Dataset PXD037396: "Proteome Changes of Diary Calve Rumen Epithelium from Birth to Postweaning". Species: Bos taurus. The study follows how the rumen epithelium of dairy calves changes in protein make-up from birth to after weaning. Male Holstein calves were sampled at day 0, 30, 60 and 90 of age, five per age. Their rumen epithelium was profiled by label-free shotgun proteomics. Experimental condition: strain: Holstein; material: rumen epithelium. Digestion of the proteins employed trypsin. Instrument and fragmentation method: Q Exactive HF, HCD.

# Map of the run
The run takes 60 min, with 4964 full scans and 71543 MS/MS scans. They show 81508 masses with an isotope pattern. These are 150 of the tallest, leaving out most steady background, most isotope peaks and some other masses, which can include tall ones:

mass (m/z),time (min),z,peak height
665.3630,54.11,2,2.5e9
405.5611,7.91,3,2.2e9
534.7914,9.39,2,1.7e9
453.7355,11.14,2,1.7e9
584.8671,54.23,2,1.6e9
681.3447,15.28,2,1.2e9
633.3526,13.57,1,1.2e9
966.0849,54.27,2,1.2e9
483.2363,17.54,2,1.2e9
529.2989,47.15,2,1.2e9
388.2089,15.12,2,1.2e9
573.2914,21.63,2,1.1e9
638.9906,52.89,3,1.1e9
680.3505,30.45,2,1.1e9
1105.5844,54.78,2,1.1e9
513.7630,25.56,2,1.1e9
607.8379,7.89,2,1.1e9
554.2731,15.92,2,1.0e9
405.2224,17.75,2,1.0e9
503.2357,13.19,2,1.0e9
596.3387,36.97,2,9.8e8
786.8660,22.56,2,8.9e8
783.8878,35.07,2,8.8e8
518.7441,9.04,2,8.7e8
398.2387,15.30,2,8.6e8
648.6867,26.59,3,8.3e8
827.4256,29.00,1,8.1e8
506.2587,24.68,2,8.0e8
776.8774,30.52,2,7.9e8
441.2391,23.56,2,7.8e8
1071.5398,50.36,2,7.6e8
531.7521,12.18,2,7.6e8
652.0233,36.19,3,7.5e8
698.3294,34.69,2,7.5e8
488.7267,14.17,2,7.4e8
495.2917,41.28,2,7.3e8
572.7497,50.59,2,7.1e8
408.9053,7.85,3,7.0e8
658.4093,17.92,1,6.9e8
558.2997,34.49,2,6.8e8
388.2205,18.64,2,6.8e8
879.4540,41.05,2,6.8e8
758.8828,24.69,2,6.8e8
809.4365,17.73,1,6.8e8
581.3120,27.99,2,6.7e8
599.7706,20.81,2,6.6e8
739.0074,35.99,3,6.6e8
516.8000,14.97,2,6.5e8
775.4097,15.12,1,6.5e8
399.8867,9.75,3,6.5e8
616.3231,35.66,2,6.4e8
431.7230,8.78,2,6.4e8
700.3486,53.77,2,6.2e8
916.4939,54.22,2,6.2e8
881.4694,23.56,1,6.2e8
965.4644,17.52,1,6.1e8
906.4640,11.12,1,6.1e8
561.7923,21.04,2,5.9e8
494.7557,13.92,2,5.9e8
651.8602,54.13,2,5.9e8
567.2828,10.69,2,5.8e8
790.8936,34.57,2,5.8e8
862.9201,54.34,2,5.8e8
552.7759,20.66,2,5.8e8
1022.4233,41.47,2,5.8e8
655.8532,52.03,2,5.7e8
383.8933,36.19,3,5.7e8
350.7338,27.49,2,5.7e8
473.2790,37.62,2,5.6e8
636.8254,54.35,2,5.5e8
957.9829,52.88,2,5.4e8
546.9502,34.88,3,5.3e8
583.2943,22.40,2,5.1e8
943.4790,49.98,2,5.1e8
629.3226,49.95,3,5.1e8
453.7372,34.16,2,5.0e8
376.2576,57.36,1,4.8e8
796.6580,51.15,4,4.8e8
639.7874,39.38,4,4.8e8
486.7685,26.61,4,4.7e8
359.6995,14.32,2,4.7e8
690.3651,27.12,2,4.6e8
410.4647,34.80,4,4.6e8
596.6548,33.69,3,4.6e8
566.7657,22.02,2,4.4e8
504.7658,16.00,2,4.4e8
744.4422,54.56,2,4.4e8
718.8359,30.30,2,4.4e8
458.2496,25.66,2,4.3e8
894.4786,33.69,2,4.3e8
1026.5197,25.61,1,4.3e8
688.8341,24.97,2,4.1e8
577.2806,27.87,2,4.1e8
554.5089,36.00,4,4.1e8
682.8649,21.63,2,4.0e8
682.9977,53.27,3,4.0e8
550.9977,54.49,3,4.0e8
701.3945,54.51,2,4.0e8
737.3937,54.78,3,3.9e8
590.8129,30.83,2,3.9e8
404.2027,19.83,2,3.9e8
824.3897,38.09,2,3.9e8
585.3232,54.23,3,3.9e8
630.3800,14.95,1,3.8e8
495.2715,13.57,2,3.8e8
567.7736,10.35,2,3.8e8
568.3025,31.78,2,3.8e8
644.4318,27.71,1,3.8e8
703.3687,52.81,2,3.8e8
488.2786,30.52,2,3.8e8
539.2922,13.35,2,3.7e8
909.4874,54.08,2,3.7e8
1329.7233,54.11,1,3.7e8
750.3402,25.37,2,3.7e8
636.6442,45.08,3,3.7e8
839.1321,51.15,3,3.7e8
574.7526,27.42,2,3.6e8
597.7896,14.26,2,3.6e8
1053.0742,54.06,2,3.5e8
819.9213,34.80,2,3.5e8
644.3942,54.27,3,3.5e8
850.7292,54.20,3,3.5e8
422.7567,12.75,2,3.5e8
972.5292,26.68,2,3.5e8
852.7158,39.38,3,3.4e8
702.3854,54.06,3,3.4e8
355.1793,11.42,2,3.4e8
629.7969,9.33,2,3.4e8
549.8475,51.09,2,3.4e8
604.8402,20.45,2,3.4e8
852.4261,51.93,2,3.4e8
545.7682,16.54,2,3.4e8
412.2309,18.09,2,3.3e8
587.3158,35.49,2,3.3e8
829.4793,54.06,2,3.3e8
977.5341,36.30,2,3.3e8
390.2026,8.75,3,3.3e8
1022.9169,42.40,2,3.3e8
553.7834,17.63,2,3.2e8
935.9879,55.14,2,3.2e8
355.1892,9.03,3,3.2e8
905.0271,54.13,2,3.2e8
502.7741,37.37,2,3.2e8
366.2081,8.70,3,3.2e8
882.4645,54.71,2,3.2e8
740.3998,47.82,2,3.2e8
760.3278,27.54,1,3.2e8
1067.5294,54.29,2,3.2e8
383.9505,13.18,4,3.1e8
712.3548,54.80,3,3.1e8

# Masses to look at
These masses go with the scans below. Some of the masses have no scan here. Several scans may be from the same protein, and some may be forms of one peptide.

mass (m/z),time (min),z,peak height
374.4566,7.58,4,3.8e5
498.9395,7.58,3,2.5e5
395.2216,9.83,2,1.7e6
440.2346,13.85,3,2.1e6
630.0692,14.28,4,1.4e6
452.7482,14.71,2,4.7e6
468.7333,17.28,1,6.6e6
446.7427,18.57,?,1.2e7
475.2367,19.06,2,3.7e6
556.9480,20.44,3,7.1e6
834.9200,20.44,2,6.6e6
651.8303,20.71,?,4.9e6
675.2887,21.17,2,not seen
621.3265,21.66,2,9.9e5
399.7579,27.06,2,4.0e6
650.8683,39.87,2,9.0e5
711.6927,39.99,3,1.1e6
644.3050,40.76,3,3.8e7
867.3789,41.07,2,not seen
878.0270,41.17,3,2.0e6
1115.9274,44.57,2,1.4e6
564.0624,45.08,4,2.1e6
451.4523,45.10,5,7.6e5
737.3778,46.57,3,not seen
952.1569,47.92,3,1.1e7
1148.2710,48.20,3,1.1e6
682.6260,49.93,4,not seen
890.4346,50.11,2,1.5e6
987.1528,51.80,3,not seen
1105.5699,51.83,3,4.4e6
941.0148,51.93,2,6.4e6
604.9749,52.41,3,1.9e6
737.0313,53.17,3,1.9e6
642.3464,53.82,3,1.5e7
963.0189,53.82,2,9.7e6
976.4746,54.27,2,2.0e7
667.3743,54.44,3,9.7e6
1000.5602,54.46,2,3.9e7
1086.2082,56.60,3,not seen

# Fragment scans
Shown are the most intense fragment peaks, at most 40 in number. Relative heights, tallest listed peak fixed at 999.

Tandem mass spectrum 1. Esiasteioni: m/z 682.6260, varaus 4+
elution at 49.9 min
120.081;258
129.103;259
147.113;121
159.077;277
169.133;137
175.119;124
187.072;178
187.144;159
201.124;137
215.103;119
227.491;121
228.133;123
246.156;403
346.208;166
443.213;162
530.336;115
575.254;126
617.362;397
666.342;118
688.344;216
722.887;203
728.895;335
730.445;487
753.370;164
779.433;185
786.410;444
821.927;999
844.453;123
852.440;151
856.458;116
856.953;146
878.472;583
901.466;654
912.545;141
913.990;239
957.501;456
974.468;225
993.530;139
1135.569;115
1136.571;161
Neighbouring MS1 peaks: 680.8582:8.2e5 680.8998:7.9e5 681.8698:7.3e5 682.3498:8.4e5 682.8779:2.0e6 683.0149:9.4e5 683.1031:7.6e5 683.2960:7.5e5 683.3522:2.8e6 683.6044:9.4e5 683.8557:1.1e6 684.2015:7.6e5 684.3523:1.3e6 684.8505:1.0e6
Peptide matches:
1) VKEWVNQNHPVLLEDPVLSAIAQK (prob. 0.90)
Protein: NADP-dependent oxidoreductase domain-containing protein (LOC785762, A0AAA9SLB5)
Peak identities: y1 = 147.11, y3 = 346.21, y5 = 530.34, y6 = 617.36, y7 = 730.45, b9 = 1135.57, b11(2+) = 666.34, b12(2+) = 722.89, b13(2+) = 779.43, b15(2+) = 901.47, y1-18 = 129.10, b9 M+1 = 1136.57

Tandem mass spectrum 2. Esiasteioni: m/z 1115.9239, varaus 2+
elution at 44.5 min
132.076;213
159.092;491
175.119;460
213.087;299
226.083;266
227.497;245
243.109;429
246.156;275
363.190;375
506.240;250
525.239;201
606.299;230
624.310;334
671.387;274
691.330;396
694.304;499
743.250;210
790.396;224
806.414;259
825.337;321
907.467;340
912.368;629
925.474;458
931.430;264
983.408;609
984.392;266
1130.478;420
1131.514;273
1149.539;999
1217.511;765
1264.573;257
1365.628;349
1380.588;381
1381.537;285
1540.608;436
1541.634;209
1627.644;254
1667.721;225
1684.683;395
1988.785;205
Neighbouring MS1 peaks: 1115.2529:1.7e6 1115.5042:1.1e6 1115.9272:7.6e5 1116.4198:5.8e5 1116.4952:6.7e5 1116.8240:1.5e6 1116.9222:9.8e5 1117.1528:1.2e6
Peptide matches:
1) NQGSC(cam)GSC(cam)YSFASMGMMEAR (prob. 0.99)
Protein: Dipeptidyl peptidase 1 (CTSC, Q3ZCJ8)
Peak identities: y1 = 175.12, y2 = 246.16, y4 = 506.24, y6 = 694.30, y7 = 825.34, y8 = 912.37, y9 = 983.41, y10 = 1130.48, y11 = 1217.51, y12 = 1380.59, y13 = 1540.61, y14 = 1627.64, y15 = 1684.68, b2 = 243.11, b2-17 = 226.08
Probable second peptide in the scan: ASAGHTVSITPDDGGADDWETDPDFVNDVSEK (3+), giving y3 = 363.19, b6 = 525.24, b7 = 624.31, y6 = 691.33, y7 = 790.40, b10 = 925.47, y10 = 1149.54, y11 = 1264.57, b18 = 1667.72

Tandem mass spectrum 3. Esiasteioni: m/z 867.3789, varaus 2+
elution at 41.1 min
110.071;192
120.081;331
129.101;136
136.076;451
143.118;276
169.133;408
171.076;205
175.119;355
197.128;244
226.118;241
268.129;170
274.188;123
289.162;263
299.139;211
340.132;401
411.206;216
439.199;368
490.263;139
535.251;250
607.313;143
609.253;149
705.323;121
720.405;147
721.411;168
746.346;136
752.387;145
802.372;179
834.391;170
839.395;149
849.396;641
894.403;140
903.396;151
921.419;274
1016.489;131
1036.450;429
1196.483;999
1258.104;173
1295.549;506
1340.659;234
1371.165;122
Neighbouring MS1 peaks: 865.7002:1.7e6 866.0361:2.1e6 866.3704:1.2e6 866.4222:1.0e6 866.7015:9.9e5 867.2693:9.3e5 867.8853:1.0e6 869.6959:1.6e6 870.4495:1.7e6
Peptide matches:
1) C(pyrocam)VPVVC(cam)DSSQESEVR (prob. 0.75)
Protein: Dehydrogenase/reductase (SDR family) member 1 (DHRS1, Q2KIS4), if the peptide is right
Peak identities: y1 = 175.12, y2 = 274.19, y4 = 490.26, y7 = 834.39, y8 = 921.42, y9 = 1036.45, y10 = 1196.48, y11 = 1295.55, y13(2+) = 746.35, b3 = 340.13, b4 = 439.20, a4 = 411.21

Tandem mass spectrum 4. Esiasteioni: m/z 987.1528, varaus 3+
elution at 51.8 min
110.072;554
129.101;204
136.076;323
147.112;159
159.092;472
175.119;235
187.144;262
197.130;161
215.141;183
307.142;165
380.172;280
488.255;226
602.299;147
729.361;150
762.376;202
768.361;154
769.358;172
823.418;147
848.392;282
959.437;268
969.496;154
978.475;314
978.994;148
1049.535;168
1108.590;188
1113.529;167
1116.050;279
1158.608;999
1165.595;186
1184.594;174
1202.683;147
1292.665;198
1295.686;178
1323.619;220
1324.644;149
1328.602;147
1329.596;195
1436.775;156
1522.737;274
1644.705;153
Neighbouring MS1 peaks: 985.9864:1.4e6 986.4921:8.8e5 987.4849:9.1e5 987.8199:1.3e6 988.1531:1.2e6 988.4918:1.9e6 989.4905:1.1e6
Peptide matches:
1) TLYDHVDEVTC(cam)LAFHPTEQILASGSR (prob. 0.60)
Protein: Cleavage stimulation factor subunit 1 (CSTF1, A0JN63), if the peptide is right
Peak identities: y1 = 175.12, y11 = 1158.61, y12 = 1295.69, y20(2+) = 1116.05, y21(2+) = 1165.60, b2 = 215.14, b6 = 729.36, y19-18(2+) = 1049.54, b2-18 = 197.13, a2 = 187.14, imm H = 110.07, imm Y = 136.08

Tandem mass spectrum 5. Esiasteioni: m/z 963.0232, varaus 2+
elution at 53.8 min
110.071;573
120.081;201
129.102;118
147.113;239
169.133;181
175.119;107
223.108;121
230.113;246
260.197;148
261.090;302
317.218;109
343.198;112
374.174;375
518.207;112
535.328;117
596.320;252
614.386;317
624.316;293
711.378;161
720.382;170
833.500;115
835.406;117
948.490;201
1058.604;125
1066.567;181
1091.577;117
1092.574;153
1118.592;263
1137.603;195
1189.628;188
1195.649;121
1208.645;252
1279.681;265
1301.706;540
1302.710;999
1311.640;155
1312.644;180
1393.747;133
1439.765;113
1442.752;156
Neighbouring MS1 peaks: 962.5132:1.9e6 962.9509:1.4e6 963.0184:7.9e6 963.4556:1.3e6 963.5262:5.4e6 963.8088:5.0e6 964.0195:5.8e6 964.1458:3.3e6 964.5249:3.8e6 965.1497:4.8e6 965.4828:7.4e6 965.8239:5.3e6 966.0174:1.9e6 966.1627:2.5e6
Peptide matches:
1) MELLHPLGSDSPIAGFLK (prob. 0.90)
Protein: Methylmalonyl-CoA epimerase, mitochondrial (MCEE, Q2KIZ3)
Peak identities: y1 = 147.11, y2 = 260.20, y5 = 535.33, y11 = 1091.58, y13 = 1301.71, b2 = 261.09, b3 = 374.17, b5 = 624.32, y1-18 = 129.10, y14-17(2+) = 711.38, a5 = 596.32, imm H = 110.07, imm F = 120.08, y11 M+1 = 1092.57

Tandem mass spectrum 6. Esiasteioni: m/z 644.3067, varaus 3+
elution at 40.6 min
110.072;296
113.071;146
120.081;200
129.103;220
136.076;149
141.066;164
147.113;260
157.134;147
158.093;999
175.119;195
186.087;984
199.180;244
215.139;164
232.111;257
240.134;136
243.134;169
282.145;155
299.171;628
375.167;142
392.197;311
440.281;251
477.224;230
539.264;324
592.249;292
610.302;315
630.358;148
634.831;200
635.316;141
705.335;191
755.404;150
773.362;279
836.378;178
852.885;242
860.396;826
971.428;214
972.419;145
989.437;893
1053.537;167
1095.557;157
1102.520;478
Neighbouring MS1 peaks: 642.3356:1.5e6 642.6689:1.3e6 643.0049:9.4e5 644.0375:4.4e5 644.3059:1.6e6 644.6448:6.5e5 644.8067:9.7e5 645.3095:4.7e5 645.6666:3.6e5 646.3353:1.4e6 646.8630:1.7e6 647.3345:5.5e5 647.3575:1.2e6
Peptide matches:
1) LIGRPWNEEMLDAAC(cam)R (prob. 0.90)
Protein: Aldehyde oxidase 1 (AOX1, P48034)
Peak identities: y1 = 175.12, y4 = 477.22, y5 = 592.25, y6 = 705.34, y7 = 836.38, y14(2+) = 852.89, b9 = 1095.56, y1-17 = 158.09, a2 = 199.18

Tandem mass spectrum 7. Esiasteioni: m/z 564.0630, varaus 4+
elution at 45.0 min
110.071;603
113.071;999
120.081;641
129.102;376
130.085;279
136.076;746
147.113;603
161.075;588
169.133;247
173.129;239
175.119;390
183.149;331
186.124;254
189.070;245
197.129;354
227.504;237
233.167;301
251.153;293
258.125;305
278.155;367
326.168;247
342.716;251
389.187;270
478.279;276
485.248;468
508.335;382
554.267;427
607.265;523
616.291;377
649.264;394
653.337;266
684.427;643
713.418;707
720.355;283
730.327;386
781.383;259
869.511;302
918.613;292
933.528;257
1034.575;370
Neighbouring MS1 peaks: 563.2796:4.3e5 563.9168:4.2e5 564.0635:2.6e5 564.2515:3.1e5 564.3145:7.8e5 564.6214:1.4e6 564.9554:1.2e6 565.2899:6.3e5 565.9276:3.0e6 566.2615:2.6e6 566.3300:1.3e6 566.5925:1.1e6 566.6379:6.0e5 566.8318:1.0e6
Peptide matches:
1) GMQLLHINAQLTDALRPPHK (prob. 0.90)
Protein: Gamma-interferon-inducible lysosomal thiol reductase (IFI30, A6QPN6)
Peak identities: y1 = 147.11, y4 = 478.28, y8 = 933.53, y9 = 1034.58, b2 = 189.07, y1-18 = 129.10, y1-17 = 130.09, a2 = 161.08, imm H = 110.07

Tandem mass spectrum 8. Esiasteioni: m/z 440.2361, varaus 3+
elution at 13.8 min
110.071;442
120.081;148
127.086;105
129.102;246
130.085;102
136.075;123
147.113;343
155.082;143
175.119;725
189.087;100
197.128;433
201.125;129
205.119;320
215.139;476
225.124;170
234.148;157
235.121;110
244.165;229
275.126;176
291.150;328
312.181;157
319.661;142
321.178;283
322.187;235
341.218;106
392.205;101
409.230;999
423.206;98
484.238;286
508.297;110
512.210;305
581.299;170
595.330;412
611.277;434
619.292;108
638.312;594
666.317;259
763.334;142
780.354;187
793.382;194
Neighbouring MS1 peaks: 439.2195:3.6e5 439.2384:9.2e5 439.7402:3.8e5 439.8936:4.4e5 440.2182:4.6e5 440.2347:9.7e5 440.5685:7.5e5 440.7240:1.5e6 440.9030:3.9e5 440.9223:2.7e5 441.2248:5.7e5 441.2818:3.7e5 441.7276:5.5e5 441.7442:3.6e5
Peptide matches:
1) TSHGEVISVPHR (prob. 0.99)
Protein: Metaxin-1 (MTX1, Q2TBS1)
Peak identities: y1 = 175.12, y2 = 312.18, y3 = 409.23, y3(2+) = 205.12, y4 = 508.30, y5 = 595.33, b2 = 189.09, b5 = 512.21, b6 = 611.28, y3-17 = 392.21, b8-18 = 793.38, internal VP = 197.13, internal IS = 201.13, internal PH = 235.12, imm H = 110.07

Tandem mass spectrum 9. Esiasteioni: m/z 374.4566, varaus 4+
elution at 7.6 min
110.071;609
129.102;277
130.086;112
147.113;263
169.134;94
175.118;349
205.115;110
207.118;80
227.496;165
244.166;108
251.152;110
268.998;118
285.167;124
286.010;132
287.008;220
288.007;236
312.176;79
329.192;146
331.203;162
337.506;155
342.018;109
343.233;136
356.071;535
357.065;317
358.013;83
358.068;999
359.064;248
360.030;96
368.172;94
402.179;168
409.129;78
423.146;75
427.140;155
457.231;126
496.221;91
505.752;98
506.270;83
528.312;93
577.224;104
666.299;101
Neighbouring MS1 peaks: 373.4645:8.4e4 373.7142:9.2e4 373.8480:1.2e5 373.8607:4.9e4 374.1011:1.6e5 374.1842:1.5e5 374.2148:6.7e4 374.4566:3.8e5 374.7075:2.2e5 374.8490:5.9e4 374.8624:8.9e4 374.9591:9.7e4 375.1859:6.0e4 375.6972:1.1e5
Peptide matches:
1) KISGVPEKENHTR (prob. 0.90)
Protein: heme oxygenase (biliverdin-producing) (HMOX2, F1MTY9)
Peak identities: y1 = 175.12, y3(2+) = 207.12, y7(2+) = 457.23, y8(2+) = 505.75, y8(3+) = 337.51, imm H = 110.07

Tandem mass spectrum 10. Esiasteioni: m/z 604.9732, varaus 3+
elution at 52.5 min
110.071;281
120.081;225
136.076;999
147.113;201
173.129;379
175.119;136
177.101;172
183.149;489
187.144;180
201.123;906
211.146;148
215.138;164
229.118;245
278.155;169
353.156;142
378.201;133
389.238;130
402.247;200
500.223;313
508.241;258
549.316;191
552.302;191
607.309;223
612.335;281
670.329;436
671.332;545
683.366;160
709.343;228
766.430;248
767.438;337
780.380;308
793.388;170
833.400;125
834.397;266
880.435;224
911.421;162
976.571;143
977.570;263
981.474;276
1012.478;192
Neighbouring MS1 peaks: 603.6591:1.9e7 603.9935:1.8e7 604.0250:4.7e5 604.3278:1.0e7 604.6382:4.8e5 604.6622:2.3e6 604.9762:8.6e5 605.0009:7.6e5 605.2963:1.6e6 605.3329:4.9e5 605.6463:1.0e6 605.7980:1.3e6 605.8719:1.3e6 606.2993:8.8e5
Peptide matches:
1) TVN(deam)TTVAITMAC(cam)FGVAR (prob. 0.50)
2) TVNTTVAITMAC(cam)FGVAR picked at isotope +1 (prob. 0.40)
Protein: Arginase-1 (ARG1, Q2KJ64)
Peak identities for the leading candidate: y1 = 175.12, y4 = 402.25, y5 = 549.32, y6 = 709.34, y7 = 780.38, y8 = 911.42, y9 = 1012.48, b2 = 201.12, b7-17 = 671.33, a2 = 173.13, imm F = 120.08

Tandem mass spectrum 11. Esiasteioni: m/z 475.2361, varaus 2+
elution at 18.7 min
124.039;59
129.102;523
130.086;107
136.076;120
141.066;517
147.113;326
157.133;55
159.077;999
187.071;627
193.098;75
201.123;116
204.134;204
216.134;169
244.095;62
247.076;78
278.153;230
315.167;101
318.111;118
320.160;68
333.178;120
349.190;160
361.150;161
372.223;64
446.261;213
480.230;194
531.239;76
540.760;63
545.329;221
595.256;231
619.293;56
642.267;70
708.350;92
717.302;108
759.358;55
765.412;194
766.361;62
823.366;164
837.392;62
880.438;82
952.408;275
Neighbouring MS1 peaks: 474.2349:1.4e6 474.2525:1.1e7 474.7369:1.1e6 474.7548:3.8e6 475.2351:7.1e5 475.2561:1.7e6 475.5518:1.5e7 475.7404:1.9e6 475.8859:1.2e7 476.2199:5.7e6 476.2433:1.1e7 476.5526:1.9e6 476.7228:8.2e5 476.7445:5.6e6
Peptide matches:
1) KEDVEMAK (prob. 0.60)
2) VC(cam)RAEEGK picked at isotope +1 (prob. 0.20)
Protein: Mex-3 RNA binding family member D (MEX3D, A0A3Q1MAZ0), if the peptide is right
Peak identities for the leading candidate: y1 = 147.11, y3 = 349.19, y1-18 = 129.10, y1-17 = 130.09, y2-17 = 201.12
Probable second peptide in the scan: GEASKEDIDMAMK (3+), giving b2 = 187.07, y2 = 278.15, y4 = 480.23, y5 = 595.26, b7 = 717.30, y7 = 823.37, y8 = 952.41

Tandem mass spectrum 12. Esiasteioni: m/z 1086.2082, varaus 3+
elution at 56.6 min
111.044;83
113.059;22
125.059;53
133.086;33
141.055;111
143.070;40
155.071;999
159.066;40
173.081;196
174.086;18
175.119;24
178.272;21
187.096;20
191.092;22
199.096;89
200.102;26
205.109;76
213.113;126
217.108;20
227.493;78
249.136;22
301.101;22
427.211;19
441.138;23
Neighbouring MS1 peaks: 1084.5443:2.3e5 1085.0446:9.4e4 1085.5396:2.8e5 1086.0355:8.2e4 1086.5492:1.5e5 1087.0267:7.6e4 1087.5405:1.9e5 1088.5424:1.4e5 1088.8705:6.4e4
Peptide matches: not identified

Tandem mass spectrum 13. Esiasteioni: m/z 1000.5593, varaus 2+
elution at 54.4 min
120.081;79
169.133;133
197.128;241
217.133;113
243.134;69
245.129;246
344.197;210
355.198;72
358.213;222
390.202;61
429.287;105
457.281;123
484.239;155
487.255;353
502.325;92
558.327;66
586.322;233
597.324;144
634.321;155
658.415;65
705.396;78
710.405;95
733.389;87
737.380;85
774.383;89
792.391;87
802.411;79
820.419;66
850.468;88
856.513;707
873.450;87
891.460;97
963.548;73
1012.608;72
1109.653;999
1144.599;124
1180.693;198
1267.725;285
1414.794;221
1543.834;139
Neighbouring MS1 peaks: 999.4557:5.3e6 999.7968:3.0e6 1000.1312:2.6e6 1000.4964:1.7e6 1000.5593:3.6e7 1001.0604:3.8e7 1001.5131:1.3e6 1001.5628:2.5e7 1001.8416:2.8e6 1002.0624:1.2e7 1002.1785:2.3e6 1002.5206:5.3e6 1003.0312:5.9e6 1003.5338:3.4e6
Peptide matches:
1) VPFLEFSAPGVPTGVELLK (prob. 0.99)
Protein: Sulfotransferase 1A1 (SULT1A1, P50227)
Peak identities: y4 = 502.33, y6 = 658.42, y8 = 856.51, y10 = 1012.61, y11 = 1109.65, y12 = 1180.69, y13 = 1267.73, y14 = 1414.79, y15 = 1543.83, b2 = 197.13, b3 = 344.20, b4 = 457.28, b5 = 586.32, b6 = 733.39, b7 = 820.42, b8 = 891.46, b11 = 1144.60, b7-18 = 802.41, b8-18 = 873.45, a2 = 169.13, a4 = 429.29, a5 = 558.33, a6 = 705.40, internal PF-28 = 217.13, internal LE = 243.13, internal PF = 245.13, internal GVPT = 355.20, internal PFL = 358.21, internal FLE = 390.20, internal PTGVE = 484.24, internal PFLE = 487.26, internal PTGVEL = 597.32, internal PFLEF = 634.32, imm F = 120.08

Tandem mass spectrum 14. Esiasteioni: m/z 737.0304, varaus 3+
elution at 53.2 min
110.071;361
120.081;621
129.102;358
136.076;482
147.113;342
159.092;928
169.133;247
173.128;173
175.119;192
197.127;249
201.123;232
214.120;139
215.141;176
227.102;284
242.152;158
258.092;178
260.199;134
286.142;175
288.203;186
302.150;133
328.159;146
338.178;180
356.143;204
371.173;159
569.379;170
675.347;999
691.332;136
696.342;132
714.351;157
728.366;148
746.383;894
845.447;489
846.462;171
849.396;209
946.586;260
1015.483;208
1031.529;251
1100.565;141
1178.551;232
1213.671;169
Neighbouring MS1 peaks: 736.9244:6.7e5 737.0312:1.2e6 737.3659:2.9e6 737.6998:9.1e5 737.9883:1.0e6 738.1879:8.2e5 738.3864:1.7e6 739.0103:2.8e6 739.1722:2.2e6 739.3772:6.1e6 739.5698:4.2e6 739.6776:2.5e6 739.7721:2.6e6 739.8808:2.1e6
Peptide matches:
1) EKMPEVPGFYWVAPC(cam)ISAK (prob. 0.90)
Protein: Arginase-1 (ARG1, Q2KJ64)
Peak identities: y1 = 147.11, y6 = 675.35, y6(2+) = 338.18, y7 = 746.38, y8 = 845.45, y9 = 1031.53, b6 = 714.35, b9 = 1015.48, b10 = 1178.55, y1-18 = 129.10, y2-17 = 201.12, y7-18 = 728.37, y12-17(2+) = 691.33, b3-18 = 371.17, b6-18 = 696.34, internal VP-28 = 169.13, internal VP = 197.13, internal PE = 227.10, internal PC(cam) = 258.09, internal PGF = 302.15, imm F = 120.08, imm Y = 136.08, imm W = 159.09

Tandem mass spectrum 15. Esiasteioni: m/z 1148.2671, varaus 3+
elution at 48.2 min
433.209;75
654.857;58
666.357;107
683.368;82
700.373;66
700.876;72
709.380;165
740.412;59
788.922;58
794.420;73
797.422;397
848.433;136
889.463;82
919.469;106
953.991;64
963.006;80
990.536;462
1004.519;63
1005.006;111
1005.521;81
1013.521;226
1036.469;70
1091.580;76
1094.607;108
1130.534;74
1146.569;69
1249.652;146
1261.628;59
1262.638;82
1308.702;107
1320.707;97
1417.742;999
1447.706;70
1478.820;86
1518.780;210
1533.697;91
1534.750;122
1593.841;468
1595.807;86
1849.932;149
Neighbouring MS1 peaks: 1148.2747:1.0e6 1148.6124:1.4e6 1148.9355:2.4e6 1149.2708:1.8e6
Peptide matches:
1) KRPIHLSFDVDGLDPSFTPATGTPVQGGLTYR (prob. 0.90)
Protein: Arginase-1 (ARG1, Q2KJ64)
Peak identities: y6 = 666.36, y7 = 794.42, y9 = 990.54, y10 = 1091.58, y12 = 1249.65, y13 = 1320.71, y14 = 1417.74, y14(2+) = 709.38, y15 = 1518.78, y18 = 1849.93, b9 = 1094.61, b11 = 1308.70, b11(2+) = 654.86, b12(2+) = 683.37, b13 = 1478.82, b14 = 1593.84, b14(2+) = 797.42, b16(2+) = 889.46, b17(2+) = 963.01, b18(2+) = 1013.52, y14-18(2+) = 700.37, b17-18(2+) = 953.99, b18-18(2+) = 1004.52, b18-17(2+) = 1005.01, internal PSFT = 433.21, y14-18(2+) M+1 = 700.88

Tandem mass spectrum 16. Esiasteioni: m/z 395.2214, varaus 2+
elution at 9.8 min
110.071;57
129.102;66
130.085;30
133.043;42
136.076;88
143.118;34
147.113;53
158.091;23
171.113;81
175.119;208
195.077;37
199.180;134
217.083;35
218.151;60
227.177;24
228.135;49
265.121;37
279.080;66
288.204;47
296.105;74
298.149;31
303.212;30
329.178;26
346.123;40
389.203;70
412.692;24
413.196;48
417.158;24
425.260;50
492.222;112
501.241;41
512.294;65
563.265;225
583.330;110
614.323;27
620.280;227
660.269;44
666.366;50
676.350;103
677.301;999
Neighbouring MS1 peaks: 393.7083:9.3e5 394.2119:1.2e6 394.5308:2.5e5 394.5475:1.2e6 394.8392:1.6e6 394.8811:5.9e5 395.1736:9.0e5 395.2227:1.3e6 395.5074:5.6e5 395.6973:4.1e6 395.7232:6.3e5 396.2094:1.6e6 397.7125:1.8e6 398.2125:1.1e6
Peptide matches:
1) ILSEEAK (prob. 0.90)
Protein: Methylmalonyl-CoA epimerase, mitochondrial (MCEE, Q2KIZ3)
Peak identities: y1 = 147.11, y2 = 218.15, y5 = 563.27, y6 = 676.35, b2 = 227.18, y1-18 = 129.10, y1-17 = 130.09, y3-18 = 329.18, a2 = 199.18
Probable second peptide in the scan: IGGAGMER (2+), giving b2 = 171.11, y1 = 175.12, b3 = 228.14, y4 = 492.22, y6 = 620.28, y7 = 677.30

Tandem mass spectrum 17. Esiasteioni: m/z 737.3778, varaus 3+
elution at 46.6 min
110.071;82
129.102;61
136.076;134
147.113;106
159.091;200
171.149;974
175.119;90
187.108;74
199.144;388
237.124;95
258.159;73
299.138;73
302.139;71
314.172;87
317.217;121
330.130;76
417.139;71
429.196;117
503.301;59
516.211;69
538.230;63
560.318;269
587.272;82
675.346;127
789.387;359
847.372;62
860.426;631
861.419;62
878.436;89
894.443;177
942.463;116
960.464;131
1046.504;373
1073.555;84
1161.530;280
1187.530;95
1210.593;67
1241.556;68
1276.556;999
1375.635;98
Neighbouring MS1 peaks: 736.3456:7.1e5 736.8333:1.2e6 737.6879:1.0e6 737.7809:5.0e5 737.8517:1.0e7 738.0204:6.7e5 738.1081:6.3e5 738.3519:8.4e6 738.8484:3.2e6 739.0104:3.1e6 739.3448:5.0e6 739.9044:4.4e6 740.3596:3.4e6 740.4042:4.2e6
Peptide matches: no confident match
Some peaks fit a peptide that may have been co-isolated: VVDDWANDGWGLK (2+), giving y1 = 147.11, b2 = 199.14, b3 = 314.17, y3 = 317.22, b4 = 429.20, y4 = 503.30, y5 = 560.32, y6 = 675.35, y7 = 789.39, y8 = 860.43, y9 = 1046.50, y10 = 1161.53, y11 = 1276.56, y12 = 1375.64

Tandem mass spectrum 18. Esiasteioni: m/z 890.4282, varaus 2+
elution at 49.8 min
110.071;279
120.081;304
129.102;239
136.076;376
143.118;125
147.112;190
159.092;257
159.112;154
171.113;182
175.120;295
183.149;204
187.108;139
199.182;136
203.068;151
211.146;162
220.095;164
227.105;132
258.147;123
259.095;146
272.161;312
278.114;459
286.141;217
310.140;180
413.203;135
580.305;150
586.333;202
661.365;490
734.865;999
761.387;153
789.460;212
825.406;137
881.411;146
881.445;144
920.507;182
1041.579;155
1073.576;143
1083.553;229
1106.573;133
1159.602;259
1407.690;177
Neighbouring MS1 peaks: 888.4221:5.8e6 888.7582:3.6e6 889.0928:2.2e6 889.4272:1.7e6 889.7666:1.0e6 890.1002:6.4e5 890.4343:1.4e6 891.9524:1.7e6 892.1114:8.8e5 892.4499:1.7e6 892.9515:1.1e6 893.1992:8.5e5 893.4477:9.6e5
Peptide matches:
1) EELGDEWMKPELFR picked at isotope +1 (prob. 0.99)
Protein: Deoxyribose-phosphate aldolase (DERA, Q3T0V9)
Peak identities: y1 = 175.12, y5 = 661.37, y6 = 789.46, y7 = 920.51, y8 = 1106.57, y11 = 1407.69, y13(2+) = 825.41, b2 = 259.10, prec-17(2+) = 881.41, internal LGD = 286.14, imm F = 120.08, imm W = 159.09

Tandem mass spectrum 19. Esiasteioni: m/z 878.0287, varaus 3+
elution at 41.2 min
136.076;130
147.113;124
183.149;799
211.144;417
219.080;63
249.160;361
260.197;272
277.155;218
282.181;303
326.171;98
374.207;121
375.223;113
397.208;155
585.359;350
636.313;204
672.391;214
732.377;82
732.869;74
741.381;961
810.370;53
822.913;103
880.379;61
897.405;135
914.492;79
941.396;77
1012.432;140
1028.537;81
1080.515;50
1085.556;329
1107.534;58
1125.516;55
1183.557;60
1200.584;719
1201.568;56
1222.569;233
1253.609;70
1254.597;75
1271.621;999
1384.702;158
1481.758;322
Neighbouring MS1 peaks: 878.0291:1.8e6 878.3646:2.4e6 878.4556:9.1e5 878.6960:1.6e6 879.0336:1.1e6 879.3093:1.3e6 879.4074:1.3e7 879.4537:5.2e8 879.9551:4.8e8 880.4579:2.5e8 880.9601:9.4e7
Peptide matches:
1) DMEYLYGEHWEEQAQC(cam)SEATR (prob. 0.45)
Protein: heme oxygenase (biliverdin-producing) (HMOX2, F1MTY9), if the peptide is right
Peak identities: a2 = 219.08, imm Y = 136.08

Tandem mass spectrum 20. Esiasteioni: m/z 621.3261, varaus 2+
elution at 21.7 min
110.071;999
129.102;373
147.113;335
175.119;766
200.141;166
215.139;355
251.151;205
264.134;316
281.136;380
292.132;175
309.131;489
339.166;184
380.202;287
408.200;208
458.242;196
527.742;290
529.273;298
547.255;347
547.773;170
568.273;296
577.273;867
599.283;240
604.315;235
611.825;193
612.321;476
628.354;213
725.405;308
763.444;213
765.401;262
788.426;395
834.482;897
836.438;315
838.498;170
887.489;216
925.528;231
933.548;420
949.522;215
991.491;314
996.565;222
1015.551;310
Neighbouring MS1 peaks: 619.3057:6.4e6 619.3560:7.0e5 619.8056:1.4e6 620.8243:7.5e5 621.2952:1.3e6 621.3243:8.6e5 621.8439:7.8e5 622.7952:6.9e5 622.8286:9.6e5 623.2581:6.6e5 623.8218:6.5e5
Peptide matches:
1) NMASLGGHIVSR (prob. 0.90)
Protein: Aldehyde oxidase 1 (AOX1, P48034)
Peak identities: y1 = 175.12, y7 = 725.41, y8 = 838.50, y9 = 925.53, y10 = 996.57, prec-18(2+) = 612.32, imm H = 110.07

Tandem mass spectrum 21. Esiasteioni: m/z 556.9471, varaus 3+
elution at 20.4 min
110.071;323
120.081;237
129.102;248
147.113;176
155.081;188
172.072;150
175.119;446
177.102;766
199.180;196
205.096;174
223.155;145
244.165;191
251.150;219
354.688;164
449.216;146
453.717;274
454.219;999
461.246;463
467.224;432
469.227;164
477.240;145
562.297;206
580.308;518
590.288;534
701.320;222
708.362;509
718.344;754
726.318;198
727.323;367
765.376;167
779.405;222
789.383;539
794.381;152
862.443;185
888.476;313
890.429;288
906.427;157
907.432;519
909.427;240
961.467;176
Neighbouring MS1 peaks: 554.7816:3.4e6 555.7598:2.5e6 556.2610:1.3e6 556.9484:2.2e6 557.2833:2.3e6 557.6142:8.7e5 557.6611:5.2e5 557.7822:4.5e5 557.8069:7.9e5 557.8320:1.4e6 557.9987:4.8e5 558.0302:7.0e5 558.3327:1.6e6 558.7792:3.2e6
Peptide matches:
1) HLDTLQATAQEAQSR (prob. 0.99)
Protein: Dehydrogenase/reductase (SDR family) member 1 (DHRS1, Q2KIS4)
Peak identities: y1 = 175.12, y4 = 461.25, y5 = 590.29, y6 = 718.34, y7 = 789.38, y8 = 890.43, y9 = 961.47, b2 = 251.15, b4 = 467.22, b5 = 580.31, b6 = 708.36, b6(2+) = 354.69, b7 = 779.41, y6-17 = 701.32, b4-18 = 449.22, b5-18 = 562.30, b8-18 = 862.44, a2 = 223.16, imm H = 110.07

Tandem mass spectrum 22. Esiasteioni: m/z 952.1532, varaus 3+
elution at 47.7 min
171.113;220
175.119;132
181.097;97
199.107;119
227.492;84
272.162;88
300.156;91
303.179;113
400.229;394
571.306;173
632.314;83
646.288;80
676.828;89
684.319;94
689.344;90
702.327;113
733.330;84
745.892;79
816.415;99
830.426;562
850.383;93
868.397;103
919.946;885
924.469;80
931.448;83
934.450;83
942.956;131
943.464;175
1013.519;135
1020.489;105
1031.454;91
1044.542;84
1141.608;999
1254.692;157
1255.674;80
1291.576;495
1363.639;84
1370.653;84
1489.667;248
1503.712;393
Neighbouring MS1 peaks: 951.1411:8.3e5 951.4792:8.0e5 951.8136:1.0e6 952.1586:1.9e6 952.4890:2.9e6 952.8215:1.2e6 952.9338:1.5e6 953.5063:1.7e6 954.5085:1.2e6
Peptide matches: no peptide assigned
Some peaks fit a peptide that may have been co-isolated: EGIDPTPYYWYTDQR (2+), giving y1 = 175.12, b3 = 300.16, y2 = 303.18, y6 = 868.40, y7 = 1031.45, y9 = 1291.58, y11 = 1489.67

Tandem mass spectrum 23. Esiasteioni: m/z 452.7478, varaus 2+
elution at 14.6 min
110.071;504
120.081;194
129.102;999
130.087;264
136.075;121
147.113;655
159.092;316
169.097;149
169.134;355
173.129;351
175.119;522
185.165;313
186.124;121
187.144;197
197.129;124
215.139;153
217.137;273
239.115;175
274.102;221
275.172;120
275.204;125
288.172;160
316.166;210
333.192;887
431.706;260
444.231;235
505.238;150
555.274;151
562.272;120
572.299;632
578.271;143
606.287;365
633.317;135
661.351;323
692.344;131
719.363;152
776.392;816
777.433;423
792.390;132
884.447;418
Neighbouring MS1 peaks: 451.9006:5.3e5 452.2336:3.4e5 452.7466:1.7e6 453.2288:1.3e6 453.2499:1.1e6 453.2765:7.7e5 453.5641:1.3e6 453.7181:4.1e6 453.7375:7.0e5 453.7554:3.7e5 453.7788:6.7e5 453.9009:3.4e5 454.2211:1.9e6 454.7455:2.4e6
Peptide matches:
1) KGITGDWK (prob. 0.99)
Protein: Sulfotransferase 1A1 (SULT1A1, P50227)
Peak identities: y1 = 147.11, y2 = 333.19, y4 = 505.24, y5 = 606.29, y6 = 719.36, y7 = 776.39, b2 = 186.12, b6 = 572.30, y1-18 = 129.10, y1-17 = 130.09, y2-17 = 316.17, b2-17 = 169.10, b6-17 = 555.27, prec-17(2+) = 444.23, internal IT-28 = 187.14, internal IT-18 = 197.13, internal IT = 215.14, internal TGD = 274.10, imm W = 159.09

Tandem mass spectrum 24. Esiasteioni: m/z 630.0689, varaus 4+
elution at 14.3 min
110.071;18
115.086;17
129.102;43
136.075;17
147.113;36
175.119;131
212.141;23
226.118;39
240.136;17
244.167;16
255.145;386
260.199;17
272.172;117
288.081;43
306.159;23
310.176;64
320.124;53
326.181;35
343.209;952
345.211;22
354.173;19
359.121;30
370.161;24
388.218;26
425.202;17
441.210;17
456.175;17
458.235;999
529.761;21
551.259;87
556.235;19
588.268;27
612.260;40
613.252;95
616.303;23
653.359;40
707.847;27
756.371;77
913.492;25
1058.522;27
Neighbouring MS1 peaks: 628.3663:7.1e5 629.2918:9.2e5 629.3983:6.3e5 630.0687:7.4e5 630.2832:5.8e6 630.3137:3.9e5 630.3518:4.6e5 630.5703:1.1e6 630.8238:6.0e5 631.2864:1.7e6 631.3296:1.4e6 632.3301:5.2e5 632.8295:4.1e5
Peptide matches:
1) DKAPLQPQQPPATSPGSGDEKPSGK (prob. 0.90)
Protein: 26S proteasome non-ATPase regulatory subunit 2 (PSMD2, P56701)
Peak identities: y1 = 147.11, y4 = 388.22, y11 = 1058.52, y11(2+) = 529.76, y15(2+) = 707.85, y16(2+) = 756.37, b6 = 653.36, y1-18 = 129.10, b2-18 = 226.12

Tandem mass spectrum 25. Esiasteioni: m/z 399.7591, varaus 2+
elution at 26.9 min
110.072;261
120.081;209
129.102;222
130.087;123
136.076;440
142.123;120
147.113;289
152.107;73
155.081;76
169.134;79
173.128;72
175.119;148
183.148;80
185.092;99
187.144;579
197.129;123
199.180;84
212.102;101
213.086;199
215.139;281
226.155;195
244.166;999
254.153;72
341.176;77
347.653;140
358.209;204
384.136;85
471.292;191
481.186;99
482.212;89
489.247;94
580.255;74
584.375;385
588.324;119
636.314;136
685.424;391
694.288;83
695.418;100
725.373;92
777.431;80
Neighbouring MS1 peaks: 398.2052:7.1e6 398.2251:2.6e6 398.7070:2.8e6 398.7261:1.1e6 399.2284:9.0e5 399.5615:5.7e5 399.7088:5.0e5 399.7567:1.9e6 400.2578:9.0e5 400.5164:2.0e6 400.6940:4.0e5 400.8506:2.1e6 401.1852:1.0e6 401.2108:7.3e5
Peptide matches:
1) LTLLNPK (prob. 0.99)
Protein: ATP-citrate synthase (ACLY, Q32PF2)
Peak identities: y1 = 147.11, y2 = 244.17, y3 = 358.21, y4 = 471.29, y5 = 584.38, y6 = 685.42, b2 = 215.14, y1-18 = 129.10, y1-17 = 130.09, y2-18 = 226.16, b2-18 = 197.13, a2 = 187.14, internal NP = 212.10

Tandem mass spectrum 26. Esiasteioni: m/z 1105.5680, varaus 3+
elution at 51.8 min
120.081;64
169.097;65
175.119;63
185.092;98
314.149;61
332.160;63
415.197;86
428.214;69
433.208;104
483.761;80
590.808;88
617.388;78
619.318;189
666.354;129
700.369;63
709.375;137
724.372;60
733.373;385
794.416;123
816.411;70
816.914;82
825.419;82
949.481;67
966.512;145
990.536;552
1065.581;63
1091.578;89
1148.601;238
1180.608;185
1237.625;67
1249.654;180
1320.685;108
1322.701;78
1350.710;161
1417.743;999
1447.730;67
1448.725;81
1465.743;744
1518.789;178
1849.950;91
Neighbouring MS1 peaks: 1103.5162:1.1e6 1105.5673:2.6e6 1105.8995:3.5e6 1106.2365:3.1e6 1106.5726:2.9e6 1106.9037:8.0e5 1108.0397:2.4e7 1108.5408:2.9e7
Relative to scan 15, this peptide measures about 128.10 Da lighter. The peaks in common include that scan's y9, y10, y12, y13, y14, y14(2+), y15 and y18. Shifted by that mass, divided by the ion's charge: scan 15's b9 to 966.51 (b8 here), b11 to 1180.61 (b10 here), b11(2+) to 590.81 (b10(2+) here), b12(2+) to 619.32 (b11(2+) here), b13 to 1350.71 (b12 here).
Peptide matches:
1) RPIHLSFDVDGLDPSFTPATGTPVQGGLTYR (prob. 0.99)
Protein: Arginase-1 (ARG1, Q2KJ64)
Peak identities: y1 = 175.12, y6 = 666.35, y7 = 794.42, y9 = 990.54, y10 = 1091.58, y11 = 1148.60, y12 = 1249.65, y13 = 1320.69, y14 = 1417.74, y14(2+) = 709.38, y15 = 1518.79, y18 = 1849.95, b5 = 617.39, b8 = 966.51, b8(2+) = 483.76, b9 = 1065.58, b10 = 1180.61, b10(2+) = 590.81, b11 = 1237.63, b11(2+) = 619.32, b12 = 1350.71, b13 = 1465.74, b13(2+) = 733.37, b15(2+) = 825.42, b17(2+) = 949.48, y14-18(2+) = 700.37, b13-18 = 1447.73, b13-17 = 1448.73, b13-18(2+) = 724.37, b15-18(2+) = 816.41, internal PA = 169.10, internal PS = 185.09, internal PSF-18 = 314.15, internal PSF = 332.16, internal PATGT = 428.21, internal PSFT = 433.21, imm F = 120.08, b15-18(2+) M+1 = 816.91

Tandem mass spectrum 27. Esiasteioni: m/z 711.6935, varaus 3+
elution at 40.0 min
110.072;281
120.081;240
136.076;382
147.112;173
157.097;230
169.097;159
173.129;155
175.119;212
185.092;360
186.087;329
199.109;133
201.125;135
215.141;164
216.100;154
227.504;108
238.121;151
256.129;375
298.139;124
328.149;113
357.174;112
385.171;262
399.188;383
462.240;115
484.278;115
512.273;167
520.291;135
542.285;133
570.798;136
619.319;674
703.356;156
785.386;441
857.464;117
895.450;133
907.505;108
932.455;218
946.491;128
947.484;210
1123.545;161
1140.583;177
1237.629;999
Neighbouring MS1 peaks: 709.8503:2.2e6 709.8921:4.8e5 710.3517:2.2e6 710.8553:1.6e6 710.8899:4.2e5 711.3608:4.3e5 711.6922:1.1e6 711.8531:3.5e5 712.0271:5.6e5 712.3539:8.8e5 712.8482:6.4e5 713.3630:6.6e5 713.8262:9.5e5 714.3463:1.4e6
Peptide matches:
1) SPAEPTEALPGPESHLTFPR (prob. 0.90)
Protein: Chromosome 23 C6orf132 homolog (C23H6orf132, A0A3Q1LLX1)
Peak identities: y1 = 175.12, y4 = 520.29, y7 = 857.46, y9(2+) = 542.29, y10 = 1140.58, y10(2+) = 570.80, y11 = 1237.63, y11(2+) = 619.32, b2 = 185.09, b3 = 256.13, b4 = 385.17, y10-17 = 1123.55, b3-18 = 238.12, a2 = 157.10, a4 = 357.17, internal PA = 169.10, internal PT = 199.11, internal LT = 215.14, internal PAE = 298.14, internal EPT = 328.15, internal AEPT = 399.19, internal PTEAL = 512.27, imm H = 110.07, imm F = 120.08

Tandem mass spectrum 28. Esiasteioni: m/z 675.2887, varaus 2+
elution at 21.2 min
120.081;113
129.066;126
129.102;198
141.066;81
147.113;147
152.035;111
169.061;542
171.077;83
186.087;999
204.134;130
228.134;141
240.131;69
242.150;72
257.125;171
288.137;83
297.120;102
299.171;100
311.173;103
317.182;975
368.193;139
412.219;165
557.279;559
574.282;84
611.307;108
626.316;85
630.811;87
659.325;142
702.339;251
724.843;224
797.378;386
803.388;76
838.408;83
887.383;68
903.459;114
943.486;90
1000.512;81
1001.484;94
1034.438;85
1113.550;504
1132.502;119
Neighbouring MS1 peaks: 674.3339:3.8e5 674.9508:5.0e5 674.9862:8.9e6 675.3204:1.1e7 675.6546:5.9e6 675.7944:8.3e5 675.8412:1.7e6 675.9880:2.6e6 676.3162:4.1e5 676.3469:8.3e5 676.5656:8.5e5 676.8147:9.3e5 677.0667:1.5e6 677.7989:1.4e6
Peptide matches:
1) WEFTC(cam)QHGER (prob. 0.60)
Protein: Gamma-interferon-inducible lysosomal thiol reductase (IFI30, A6QPN6), if the peptide is right
Peak identities: y7 = 887.38, y8 = 1034.44, a2 = 288.14, imm F = 120.08

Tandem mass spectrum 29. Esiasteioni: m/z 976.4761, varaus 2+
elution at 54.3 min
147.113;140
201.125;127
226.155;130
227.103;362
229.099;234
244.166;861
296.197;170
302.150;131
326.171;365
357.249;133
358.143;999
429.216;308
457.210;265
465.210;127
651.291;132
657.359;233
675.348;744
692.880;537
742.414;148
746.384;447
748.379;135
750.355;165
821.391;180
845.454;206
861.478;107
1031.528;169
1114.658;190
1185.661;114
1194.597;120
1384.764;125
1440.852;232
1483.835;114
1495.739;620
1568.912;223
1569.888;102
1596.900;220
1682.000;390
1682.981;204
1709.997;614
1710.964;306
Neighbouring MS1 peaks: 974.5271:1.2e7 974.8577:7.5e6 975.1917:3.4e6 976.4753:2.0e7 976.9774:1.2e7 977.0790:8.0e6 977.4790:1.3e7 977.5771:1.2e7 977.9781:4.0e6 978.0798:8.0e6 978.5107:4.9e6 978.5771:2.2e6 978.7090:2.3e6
Against scan 14, the neutral mass is about 257.13 Da lighter. Shared peaks include scan 14's y1, y6, y7, y8 and y9. Shifted by that mass: that scan's b6 to 457.21 (b4 here).
Peptide matches:
1) MPEVPGFYWVAPC(cam)ISAK (prob. 0.98)
Protein: Arginase-1 (ARG1, Q2KJ64)
Peak identities: y1 = 147.11, y6 = 675.35, y7 = 746.38, y8 = 845.45, y9 = 1031.53, y10 = 1194.60, y13 = 1495.74, y13(2+) = 748.38, b2 = 229.10, b3 = 358.14, b4 = 457.21, y2-17 = 201.13, a4 = 429.22, internal PGF = 302.15, internal PEV = 326.17, internal PGFY = 465.21, internal PGFYW = 651.29, internal PGFYWV = 750.36

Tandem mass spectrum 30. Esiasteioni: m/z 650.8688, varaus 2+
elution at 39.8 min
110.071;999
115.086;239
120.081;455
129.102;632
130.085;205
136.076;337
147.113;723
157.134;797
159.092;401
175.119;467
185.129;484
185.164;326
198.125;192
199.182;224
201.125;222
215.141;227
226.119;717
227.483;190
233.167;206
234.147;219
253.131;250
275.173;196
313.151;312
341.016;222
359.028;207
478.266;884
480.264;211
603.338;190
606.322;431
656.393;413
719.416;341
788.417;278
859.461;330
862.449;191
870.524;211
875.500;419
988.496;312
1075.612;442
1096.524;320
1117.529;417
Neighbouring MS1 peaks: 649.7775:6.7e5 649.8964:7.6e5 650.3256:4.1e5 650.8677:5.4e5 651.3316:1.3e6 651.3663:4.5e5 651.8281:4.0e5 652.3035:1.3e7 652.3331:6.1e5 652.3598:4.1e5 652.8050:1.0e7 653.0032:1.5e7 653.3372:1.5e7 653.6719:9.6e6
Peptide matches:
1) PQSIGVIGAPFSK (prob. 0.99)
Protein: Arginase-1 (ARG1, Q2KJ64)
Peak identities: y1 = 147.11, y2 = 234.15, y4 = 478.27, y6 = 606.32, y7 = 719.42, y9 = 875.50, y11 = 1075.61, b2 = 226.12, b3 = 313.15, y1-18 = 129.10, y1-17 = 130.09, a2 = 198.13, imm F = 120.08

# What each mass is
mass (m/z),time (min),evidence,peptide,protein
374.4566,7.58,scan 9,KISGVPEKENHTR,HMOX2
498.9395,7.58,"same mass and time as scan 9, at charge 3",KISGVPEKENHTR,HMOX2
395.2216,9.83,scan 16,ILSEEAK,MCEE
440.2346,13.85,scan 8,TSHGEVISVPHR,MTX1
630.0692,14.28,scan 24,DKAPLQPQQPPATSPGSGDEKPSGK,PSMD2
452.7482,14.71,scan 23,KGITGDWK,SULT1A1
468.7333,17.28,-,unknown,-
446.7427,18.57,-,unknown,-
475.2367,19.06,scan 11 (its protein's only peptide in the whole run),KEDVEMAK (uncertain),"MEX3D, if the peptide is right (rests on one peptide)"
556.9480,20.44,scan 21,HLDTLQATAQEAQSR,DHRS1
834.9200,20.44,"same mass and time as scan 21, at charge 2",HLDTLQATAQEAQSR,DHRS1
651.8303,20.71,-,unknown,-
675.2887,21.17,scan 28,WEFTC(cam)QHGER (uncertain),"IFI30, if the peptide is right"
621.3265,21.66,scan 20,NMASLGGHIVSR,AOX1
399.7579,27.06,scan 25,LTLLNPK,ACLY
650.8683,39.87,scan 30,PQSIGVIGAPFSK,ARG1
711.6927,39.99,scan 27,SPAEPTEALPGPESHLTFPR,C23H6orf132
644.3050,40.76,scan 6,LIGRPWNEEMLDAAC(cam)R,AOX1
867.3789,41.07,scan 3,C(pyrocam)VPVVC(cam)DSSQESEVR (uncertain),"DHRS1, if the peptide is right"
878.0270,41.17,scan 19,DMEYLYGEHWEEQAQC(cam)SEATR (only a guess),"HMOX2, if the peptide is right"
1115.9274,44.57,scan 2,NQGSC(cam)GSC(cam)YSFASMGMMEAR,CTSC
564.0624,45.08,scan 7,GMQLLHINAQLTDALRPPHK,IFI30
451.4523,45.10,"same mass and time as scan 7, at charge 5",GMQLLHINAQLTDALRPPHK,IFI30
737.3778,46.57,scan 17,unknown,-
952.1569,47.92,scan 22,unknown,-
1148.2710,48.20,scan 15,KRPIHLSFDVDGLDPSFTPATGTPVQGGLTYR,ARG1
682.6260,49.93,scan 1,VKEWVNQNHPVLLEDPVLSAIAQK,NADP-dependent oxidoreductase domain-containing protein (A0AAA9SLB5)
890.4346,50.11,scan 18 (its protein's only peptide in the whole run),EELGDEWMKPELFR picked at isotope +1,DERA (rests on one peptide)
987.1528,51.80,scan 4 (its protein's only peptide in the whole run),TLYDHVDEVTC(cam)LAFHPTEQILASGSR (uncertain),"CSTF1, if the peptide is right (rests on one peptide)"
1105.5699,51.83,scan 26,RPIHLSFDVDGLDPSFTPATGTPVQGGLTYR,ARG1
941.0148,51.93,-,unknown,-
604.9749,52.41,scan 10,TVN(deam)TTVAITMAC(cam)FGVAR (uncertain),ARG1
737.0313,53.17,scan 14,EKMPEVPGFYWVAPC(cam)ISAK,ARG1
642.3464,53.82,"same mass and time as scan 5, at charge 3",MELLHPLGSDSPIAGFLK,MCEE
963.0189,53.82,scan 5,MELLHPLGSDSPIAGFLK,MCEE
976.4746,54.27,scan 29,MPEVPGFYWVAPC(cam)ISAK,ARG1
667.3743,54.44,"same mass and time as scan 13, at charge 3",VPFLEFSAPGVPTGVELLK,SULT1A1
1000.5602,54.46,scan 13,VPFLEFSAPGVPTGVELLK,SULT1A1
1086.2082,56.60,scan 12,unknown,-

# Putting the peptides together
- Scans 5 and 16: 2 peptides of Methylmalonyl-CoA epimerase, mitochondrial (MCEE, Q2KIZ3). These scans cover residues 95-112 and 143-149 of its 175 residues.
- Scans 6 and 20: 2 peptides of Aldehyde oxidase 1 (AOX1, P48034). These scans cover residues 351-362 and 480-495 of its 1339 residues.
- Scans 10, 14, 15, 26, 29 and 30: 6 peptides of Arginase-1 (ARG1, Q2KJ64). These scans cover residues 5-17, 154-172, 224-255 and 292-308 of its 322 residues.
- Scans 13 and 23: 2 peptides of Sulfotransferase 1A1 (SULT1A1, P50227). These scans cover residues 79-97 and 258-265 of its 295 residues.